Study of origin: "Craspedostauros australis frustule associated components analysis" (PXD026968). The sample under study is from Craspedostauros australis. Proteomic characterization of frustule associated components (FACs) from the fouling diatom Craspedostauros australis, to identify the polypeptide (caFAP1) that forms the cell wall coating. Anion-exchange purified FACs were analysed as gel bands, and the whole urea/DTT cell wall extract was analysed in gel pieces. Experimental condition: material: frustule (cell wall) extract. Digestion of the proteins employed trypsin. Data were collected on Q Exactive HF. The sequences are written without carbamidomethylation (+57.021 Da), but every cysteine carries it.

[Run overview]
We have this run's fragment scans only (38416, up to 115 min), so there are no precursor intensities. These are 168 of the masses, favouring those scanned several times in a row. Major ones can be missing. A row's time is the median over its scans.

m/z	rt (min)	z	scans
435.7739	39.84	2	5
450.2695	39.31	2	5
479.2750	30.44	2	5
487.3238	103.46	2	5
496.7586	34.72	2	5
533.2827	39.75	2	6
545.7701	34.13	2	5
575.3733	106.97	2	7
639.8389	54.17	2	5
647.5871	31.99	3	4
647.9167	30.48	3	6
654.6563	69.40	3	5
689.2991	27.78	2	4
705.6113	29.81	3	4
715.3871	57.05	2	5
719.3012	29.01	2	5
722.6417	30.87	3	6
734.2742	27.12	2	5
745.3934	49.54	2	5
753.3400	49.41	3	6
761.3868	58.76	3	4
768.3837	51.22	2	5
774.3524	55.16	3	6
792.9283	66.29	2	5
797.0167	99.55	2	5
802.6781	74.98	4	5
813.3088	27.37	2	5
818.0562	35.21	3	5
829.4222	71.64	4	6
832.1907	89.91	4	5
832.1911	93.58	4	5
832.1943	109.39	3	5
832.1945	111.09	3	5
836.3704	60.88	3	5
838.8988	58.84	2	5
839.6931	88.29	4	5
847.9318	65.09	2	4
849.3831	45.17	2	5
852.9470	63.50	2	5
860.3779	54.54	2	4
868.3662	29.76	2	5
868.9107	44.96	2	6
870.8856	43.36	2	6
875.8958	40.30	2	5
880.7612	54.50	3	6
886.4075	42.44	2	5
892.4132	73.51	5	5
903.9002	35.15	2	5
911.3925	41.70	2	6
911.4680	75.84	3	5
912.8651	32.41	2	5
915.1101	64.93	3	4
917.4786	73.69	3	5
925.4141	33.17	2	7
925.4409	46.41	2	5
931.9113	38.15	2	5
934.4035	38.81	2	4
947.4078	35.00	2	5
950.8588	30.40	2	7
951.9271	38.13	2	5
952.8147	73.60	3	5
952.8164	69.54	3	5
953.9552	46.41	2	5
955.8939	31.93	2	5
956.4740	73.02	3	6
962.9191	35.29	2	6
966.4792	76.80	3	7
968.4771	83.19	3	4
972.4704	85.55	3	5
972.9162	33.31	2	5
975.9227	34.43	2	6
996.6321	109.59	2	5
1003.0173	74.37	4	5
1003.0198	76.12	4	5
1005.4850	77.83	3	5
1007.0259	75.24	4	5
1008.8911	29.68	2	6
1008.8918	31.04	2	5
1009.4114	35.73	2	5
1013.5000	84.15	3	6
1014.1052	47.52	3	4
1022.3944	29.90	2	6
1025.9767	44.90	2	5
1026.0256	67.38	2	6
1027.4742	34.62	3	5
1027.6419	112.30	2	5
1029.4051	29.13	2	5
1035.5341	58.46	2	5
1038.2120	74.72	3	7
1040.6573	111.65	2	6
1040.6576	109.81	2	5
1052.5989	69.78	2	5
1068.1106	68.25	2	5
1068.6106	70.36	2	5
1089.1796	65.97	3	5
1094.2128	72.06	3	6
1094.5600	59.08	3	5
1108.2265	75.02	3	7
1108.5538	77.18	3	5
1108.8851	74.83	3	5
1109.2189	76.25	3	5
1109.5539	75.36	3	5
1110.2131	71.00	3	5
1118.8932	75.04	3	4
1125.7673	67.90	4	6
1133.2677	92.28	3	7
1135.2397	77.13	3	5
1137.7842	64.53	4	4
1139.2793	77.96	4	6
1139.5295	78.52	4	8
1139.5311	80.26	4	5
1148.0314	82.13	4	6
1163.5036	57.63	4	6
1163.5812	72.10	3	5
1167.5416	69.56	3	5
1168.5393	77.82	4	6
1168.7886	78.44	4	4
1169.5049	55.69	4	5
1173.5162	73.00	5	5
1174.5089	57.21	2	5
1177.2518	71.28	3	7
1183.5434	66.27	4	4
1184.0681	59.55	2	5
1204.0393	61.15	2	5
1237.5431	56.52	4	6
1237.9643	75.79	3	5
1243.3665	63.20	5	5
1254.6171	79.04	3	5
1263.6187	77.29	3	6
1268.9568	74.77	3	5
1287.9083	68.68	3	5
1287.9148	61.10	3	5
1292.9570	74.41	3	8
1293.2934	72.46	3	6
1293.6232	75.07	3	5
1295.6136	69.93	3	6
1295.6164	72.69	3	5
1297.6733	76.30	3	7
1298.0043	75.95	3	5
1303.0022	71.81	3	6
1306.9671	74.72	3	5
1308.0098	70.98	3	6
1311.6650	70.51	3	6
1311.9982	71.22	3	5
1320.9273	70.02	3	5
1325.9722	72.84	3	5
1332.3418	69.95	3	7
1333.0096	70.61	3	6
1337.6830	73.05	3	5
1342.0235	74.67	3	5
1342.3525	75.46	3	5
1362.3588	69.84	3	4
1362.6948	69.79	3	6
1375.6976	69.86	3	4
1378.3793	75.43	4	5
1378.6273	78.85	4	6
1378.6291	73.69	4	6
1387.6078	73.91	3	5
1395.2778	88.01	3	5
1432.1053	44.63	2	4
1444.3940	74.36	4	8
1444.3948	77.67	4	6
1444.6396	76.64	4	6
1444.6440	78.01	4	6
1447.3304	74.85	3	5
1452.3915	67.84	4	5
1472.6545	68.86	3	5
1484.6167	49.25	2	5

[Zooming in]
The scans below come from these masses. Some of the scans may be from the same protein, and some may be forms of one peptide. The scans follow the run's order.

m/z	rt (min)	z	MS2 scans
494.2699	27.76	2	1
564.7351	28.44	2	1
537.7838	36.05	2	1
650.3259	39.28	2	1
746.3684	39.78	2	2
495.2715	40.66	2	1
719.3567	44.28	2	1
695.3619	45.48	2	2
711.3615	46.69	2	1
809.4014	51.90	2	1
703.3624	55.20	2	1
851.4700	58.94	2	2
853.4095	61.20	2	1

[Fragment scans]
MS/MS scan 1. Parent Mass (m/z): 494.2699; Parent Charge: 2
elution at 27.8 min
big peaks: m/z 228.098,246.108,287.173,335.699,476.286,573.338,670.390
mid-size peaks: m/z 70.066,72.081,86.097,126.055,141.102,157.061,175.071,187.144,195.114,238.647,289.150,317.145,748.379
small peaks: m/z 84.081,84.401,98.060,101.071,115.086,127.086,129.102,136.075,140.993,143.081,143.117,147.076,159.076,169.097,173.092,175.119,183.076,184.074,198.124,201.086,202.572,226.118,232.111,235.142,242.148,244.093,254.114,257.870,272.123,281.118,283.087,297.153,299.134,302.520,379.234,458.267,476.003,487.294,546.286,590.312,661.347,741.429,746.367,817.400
Annotation: -
Match: unidentified

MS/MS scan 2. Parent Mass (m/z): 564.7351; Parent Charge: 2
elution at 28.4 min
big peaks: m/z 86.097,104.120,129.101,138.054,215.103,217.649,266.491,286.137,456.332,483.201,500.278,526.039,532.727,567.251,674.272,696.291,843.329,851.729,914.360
Annotation: 567.251 -> y4+; 696.291 -> y5+; 843.329 -> y6+; 914.360 -> y7+; 215.103 -> b2+; 286.137 -> b3+
Match: VDAM(+15.99)EDNRY 0.99

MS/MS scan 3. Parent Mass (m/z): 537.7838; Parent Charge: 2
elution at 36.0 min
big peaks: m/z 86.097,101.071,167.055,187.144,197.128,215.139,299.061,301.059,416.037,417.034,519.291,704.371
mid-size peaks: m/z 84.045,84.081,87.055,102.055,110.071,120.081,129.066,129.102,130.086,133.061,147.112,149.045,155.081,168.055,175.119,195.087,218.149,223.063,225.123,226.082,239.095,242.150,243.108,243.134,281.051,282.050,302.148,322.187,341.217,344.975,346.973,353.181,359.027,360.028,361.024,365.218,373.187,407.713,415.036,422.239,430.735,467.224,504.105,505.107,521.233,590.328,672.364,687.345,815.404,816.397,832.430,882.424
Annotation: 147.112 -> y1+; 218.149 -> y2+; 365.218 -> y3+; 422.239 -> y4+; 519.291 -> y5+; 590.328 -> y6+; 704.371 -> y7+; 832.430 -> y8+; 243.134 -> b2+; 129.102 -> y1-H2O+; 130.086 -> y1-NH3+; 687.345 -> y7-NH3+; 815.404 -> y8-NH3+; 225.123 -> b2-H2O+; 353.181 -> b3-H2O+; 467.224 -> b4-H2O+; 102.055 -> a1+; 215.139 -> a2+; 302.148 -> int(PGF); 373.187 -> int(APGF); 84.045 -> imm. E-H2O; 84.081 -> imm. K-NH3; 86.097 -> imm. L/I; 87.055 -> imm. N; 101.071 -> imm. Q; 120.081 -> imm. F
Match: ELQNAPGFAK 0.99

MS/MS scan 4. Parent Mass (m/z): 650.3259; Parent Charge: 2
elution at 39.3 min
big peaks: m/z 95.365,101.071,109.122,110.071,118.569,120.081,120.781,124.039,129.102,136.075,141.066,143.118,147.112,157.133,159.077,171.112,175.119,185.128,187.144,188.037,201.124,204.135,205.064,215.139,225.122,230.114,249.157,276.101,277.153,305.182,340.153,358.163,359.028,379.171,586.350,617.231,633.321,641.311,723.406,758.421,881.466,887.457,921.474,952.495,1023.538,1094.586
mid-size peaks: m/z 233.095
Annotation: 147.112 -> y1+; 723.406 -> y7+; 881.466 -> y9+; 952.495 -> y10+; 1023.538 -> y11+; 1094.586 -> y12+; 205.064 -> b2+; 276.101 -> b3+; 129.102 -> y1-H2O+; 141.066 -> b2-CH4SO+; 641.311 -> parent-NH3++; 230.114 -> int(AGT); 120.081 -> imm. F
Match: GM(+15.99)AAAGTSGFATLK selected as M+1 0.90

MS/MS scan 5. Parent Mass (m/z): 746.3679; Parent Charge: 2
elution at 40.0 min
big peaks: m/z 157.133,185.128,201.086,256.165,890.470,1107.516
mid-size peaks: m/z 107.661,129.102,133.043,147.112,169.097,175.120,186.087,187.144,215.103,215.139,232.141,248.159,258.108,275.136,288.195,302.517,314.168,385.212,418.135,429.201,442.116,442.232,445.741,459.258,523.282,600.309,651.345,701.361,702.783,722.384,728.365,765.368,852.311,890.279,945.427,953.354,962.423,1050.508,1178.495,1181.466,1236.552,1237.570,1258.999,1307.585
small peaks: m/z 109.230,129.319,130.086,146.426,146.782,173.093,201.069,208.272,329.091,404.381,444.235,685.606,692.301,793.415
Annotation: 147.112 -> y1+; 248.159 -> y2+; 523.282 -> y4+; 651.345 -> y5+; 722.384 -> y6+; 793.415 -> y7+; 890.470 -> y8+; 445.741 -> y8++; 1050.508 -> y9+; 1107.516 -> y10+; 1236.552 -> y11+; 1307.585 -> y12+; 185.128 -> b2+; 256.165 -> b3+; 385.212 -> b4+; 442.232 -> b5+; 129.102 -> y1-H2O+; 130.086 -> y1-NH3+; 157.133 -> a2+; 169.097 -> int(PA); 173.093 -> int(AE-CO); 201.086 -> int(AE); 258.108 -> int(AEG); 314.168 -> int(LAE); 133.043 -> imm. C(cam)
Match: ALAEGCPAAQQFTK 0.99

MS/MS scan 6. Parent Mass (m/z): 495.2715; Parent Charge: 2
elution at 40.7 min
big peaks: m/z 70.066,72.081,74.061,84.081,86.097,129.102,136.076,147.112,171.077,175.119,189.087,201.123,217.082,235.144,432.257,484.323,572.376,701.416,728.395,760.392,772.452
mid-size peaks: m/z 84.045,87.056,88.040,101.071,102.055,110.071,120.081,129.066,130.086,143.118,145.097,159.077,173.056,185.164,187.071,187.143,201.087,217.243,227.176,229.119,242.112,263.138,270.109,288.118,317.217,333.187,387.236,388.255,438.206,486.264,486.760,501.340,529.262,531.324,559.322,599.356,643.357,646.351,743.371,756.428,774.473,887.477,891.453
Annotation: 147.112 -> y1+; 317.217 -> y3+; 388.255 -> y4+; 501.340 -> y5+; 572.376 -> y6+; 701.416 -> y7+; 772.452 -> y8+; 887.477 -> y9+; 217.082 -> b2+; 288.118 -> b3+; 129.102 -> y1-H2O+; 130.086 -> y1-NH3+; 270.109 -> b3-H2O+; 74.061 -> a1+; 189.087 -> a2+; 84.045 -> imm. E-H2O; 84.081 -> imm. K-NH3; 86.097 -> imm. L/I; 88.040 -> imm. D; 102.055 -> imm. E
Match: TDAEALAGLK selected as M+1 0.99

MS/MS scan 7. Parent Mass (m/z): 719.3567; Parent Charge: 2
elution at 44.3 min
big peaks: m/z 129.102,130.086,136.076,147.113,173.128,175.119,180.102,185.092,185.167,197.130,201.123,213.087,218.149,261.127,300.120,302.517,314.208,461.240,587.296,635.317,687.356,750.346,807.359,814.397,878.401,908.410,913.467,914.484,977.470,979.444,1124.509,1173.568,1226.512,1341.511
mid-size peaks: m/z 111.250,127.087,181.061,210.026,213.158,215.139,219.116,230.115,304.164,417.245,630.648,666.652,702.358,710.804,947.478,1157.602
Annotation: 175.119 -> y1+; 304.164 -> y2+; 417.245 -> y3+; 807.359 -> y6+; 878.401 -> y7+; 977.470 -> y8+; 1124.509 -> y9+; 201.123 -> b2+; 314.208 -> b3+; 461.240 -> b4+; 173.128 -> a2+; 687.356 -> parent-CH4SO++
Match: TVLM(+15.99)VADQM(+15.99)LER 0.99

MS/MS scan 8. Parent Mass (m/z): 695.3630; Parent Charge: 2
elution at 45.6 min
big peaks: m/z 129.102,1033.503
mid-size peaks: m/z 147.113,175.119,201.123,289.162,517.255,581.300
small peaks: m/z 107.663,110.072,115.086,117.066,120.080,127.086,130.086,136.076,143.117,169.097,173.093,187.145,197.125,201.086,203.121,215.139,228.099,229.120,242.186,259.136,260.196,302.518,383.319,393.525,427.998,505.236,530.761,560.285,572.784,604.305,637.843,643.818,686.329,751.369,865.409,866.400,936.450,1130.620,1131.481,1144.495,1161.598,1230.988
Annotation: 175.119 -> y1+; 289.162 -> y3+; 505.236 -> y5+; 604.305 -> y6+; 751.369 -> y7+; 865.409 -> y8+; 936.450 -> y9+; 1033.503 -> y10+; 517.255 -> y10++; 1161.598 -> y11+; 581.300 -> y11++; 637.843 -> y12++; 229.120 -> b2+; 572.784 -> y11-NH3++; 201.123 -> a2+; 169.097 -> int(PA); 242.186 -> int(IK); 120.080 -> imm. F
Match: DIKPANFVTDGGR 0.99

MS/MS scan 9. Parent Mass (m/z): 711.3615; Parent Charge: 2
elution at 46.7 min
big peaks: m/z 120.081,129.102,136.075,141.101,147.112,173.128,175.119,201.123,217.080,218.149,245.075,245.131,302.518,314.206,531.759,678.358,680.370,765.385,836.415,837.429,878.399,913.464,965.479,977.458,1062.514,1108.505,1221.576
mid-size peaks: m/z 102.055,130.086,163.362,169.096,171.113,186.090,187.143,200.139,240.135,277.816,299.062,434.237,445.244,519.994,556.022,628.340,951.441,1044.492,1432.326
Against scan 7, the neutral mass is about 15.99 Da lighter. The peaks in common include that scan's b2+, b3+, y1+, y7+ and y8+. Moved by the same mass: that scan's b4+ to 445.244, y9+ to 1108.505.
Annotation: 175.119 -> y1+; 878.399 -> y7+; 977.458 -> y8+; 1108.505 -> y9+; 1221.576 -> y10+; 201.123 -> b2+; 314.206 -> b3+; 445.244 -> b4+; 628.340 -> y5-CH4SO+; 913.464 -> y8-CH4SO+; 173.128 -> a2+; 102.055 -> imm. E
Match: TVLMVADQM(+15.99)LER 0.90

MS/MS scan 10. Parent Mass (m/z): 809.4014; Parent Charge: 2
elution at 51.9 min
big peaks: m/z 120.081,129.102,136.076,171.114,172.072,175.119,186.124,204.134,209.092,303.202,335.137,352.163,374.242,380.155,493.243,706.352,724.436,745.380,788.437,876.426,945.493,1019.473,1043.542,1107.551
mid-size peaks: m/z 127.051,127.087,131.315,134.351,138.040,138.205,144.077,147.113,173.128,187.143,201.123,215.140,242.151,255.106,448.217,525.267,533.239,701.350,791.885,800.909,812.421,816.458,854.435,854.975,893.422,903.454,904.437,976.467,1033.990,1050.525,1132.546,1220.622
Annotation: 147.113 -> y1+; 204.134 -> y2+; 303.202 -> y3+; 374.242 -> y4+; 788.437 -> y8+; 903.454 -> y9+; 1050.525 -> y10+; 1107.551 -> y11+; 1220.622 -> y12+; 129.102 -> y1-H2O+; 186.124 -> y2-H2O+; 724.436 -> y8-CH4SO+; 209.092 -> b2-H2O+; 380.155 -> b4-H2O+; 493.243 -> b5-H2O+; 242.151 -> int(GLA); 120.081 -> imm. F
Match: EPGNLGFDPM(+15.99)GLAVGK 0.99

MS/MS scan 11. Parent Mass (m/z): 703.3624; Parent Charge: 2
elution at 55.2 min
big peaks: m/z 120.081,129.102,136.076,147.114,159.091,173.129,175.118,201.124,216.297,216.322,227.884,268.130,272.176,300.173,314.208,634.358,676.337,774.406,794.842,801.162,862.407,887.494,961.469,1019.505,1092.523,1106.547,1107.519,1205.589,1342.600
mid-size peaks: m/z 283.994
Against scan 9, the neutral mass is about 16.00 Da lighter. Shared peaks include that scan's b2+, b3+ and y1+. Moved by the same mass: scan 9's y7+ to 862.407, y8+ to 961.469, y9+ to 1092.523, y10+ to 1205.589.
Annotation: 175.118 -> y1+; 676.337 -> y5+; 862.407 -> y7+; 961.469 -> y8+; 1092.523 -> y9+; 1205.589 -> y10+; 201.124 -> b2+; 314.208 -> b3+; 173.129 -> a2+
Match: TVLMVADQMLER 0.99

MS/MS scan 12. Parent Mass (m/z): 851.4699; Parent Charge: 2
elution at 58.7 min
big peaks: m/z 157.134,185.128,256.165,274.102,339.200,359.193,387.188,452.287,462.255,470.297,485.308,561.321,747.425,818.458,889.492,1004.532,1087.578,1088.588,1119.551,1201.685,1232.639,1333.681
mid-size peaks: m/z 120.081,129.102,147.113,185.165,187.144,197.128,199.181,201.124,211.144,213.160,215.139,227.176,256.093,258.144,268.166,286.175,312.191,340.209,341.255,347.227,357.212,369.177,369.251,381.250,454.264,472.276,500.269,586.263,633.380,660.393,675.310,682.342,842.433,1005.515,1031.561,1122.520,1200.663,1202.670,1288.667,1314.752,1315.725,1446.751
Annotation: 147.113 -> y1+; 347.227 -> y3+; 462.255 -> y4+; 561.321 -> y5+; 660.393 -> y6+; 747.425 -> y7+; 818.458 -> y8+; 889.492 -> y9+; 1004.532 -> y10+; 1119.551 -> y11+; 1232.639 -> y12+; 1333.681 -> y13+; 1446.751 -> y14+; 185.128 -> b2+; 256.165 -> b3+; 369.251 -> b4+; 470.297 -> b5+; 129.102 -> y1-H2O+; 452.287 -> b5-H2O+; 157.134 -> a2+; 341.255 -> a4+; 187.144 -> int(LT-CO); 197.128 -> int(LT-H2O); 201.124 -> int(TV); 215.139 -> int(LT); 258.144 -> int(ASV); 268.166 -> int(ALT-H2O); 286.175 -> int(ALT); 357.212 -> int(AALT)
Match: LAALTLDDAASVVDTVK 0.99

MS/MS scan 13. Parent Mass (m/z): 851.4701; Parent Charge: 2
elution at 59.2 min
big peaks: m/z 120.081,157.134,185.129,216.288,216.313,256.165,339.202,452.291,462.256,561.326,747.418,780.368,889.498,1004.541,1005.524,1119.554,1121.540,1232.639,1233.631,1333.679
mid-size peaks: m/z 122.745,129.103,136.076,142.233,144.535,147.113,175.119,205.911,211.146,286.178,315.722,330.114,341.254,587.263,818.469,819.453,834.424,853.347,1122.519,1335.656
The same precursor as scan 12. The peaks in common include scan 12's y5+, y7+, y8+, y9+, y10+, y11+, y12+ and y13+.
Annotation: 147.113 -> y1+; 462.256 -> y4+; 561.326 -> y5+; 747.418 -> y7+; 818.469 -> y8+; 889.498 -> y9+; 1004.541 -> y10+; 1119.554 -> y11+; 1232.639 -> y12+; 1333.679 -> y13+; 185.129 -> b2+; 256.165 -> b3+; 129.103 -> y1-H2O+; 452.291 -> b5-H2O+; 157.134 -> a2+; 286.178 -> int(ALT); 1233.631 -> y12+ isotope
Match: LAALTLDDAASVVDTVK 0.99

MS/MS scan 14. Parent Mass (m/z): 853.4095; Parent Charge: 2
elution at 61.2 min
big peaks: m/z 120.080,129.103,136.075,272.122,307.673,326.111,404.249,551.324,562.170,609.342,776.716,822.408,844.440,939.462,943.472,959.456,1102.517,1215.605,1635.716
Annotation: 404.249 -> y4+; 551.324 -> y5+; 939.462 -> y8+; 1102.517 -> y9+; 1215.605 -> y10+; 129.103 -> y1-H2O+; 326.111 -> b4-NH3+; 120.080 -> imm. F; 136.075 -> imm. Y
Match: GNGNFIYCIDFGLSK selected as M+1 0.90

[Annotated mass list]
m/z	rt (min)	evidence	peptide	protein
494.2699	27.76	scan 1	unknown	-
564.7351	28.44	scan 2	VDAM(+15.99)EDNRY	Casein kinase I (A0A7R9ZSN3)
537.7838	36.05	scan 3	ELQNAPGFAK	Casein kinase I (A0A7R9ZSN3)
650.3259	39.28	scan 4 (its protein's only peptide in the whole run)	GM(+15.99)AAAGTSGFATLK selected as M+1	Protein kinase domain-containing protein (A0A7R9WVU6) (rests on one peptide)
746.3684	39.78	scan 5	ALAEGCPAAQQFTK	Uncharacterized protein (A0A7R9WTA9)
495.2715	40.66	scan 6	TDAEALAGLK selected as M+1	Uncharacterized protein (A0A7R9WTA9)
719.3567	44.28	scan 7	TVLM(+15.99)VADQM(+15.99)LER	Casein kinase I (A0A7R9ZSN3)
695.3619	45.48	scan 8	DIKPANFVTDGGR	Casein kinase I (A0A7R9ZSN3)
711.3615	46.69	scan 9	TVLMVADQM(+15.99)LER	Casein kinase I (A0A7R9ZSN3)
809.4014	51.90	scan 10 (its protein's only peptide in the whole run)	EPGNLGFDPM(+15.99)GLAVGK	Plastid light harvesting protein (A0A7R9WNH4) (rests on one peptide)
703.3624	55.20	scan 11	TVLMVADQMLER	Casein kinase I (A0A7R9ZSN3)
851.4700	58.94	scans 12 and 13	LAALTLDDAASVVDTVK	Uncharacterized protein (A0A7R9WTA9)
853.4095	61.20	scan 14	GNGNFIYCIDFGLSK selected as M+1	Casein kinase I (A0A7R9ZSN3)

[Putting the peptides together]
- Scans 2, 3, 7, 8, 9, 11 and 14: 5 peptides of Casein kinase I (CAUS1442_LOCUS14641, A0A7R9ZSN3). These scans cover residues 56-65, 102-113, 126-153 and 306-314 of its 314 residues.
- Scans 5, 6, 12 and 13: 3 peptides of Uncharacterized protein (CAUS1442_LOCUS6981, A0A7R9WTA9). These scans cover residues 27-43, 67-76 and 80-93 of its 106 residues.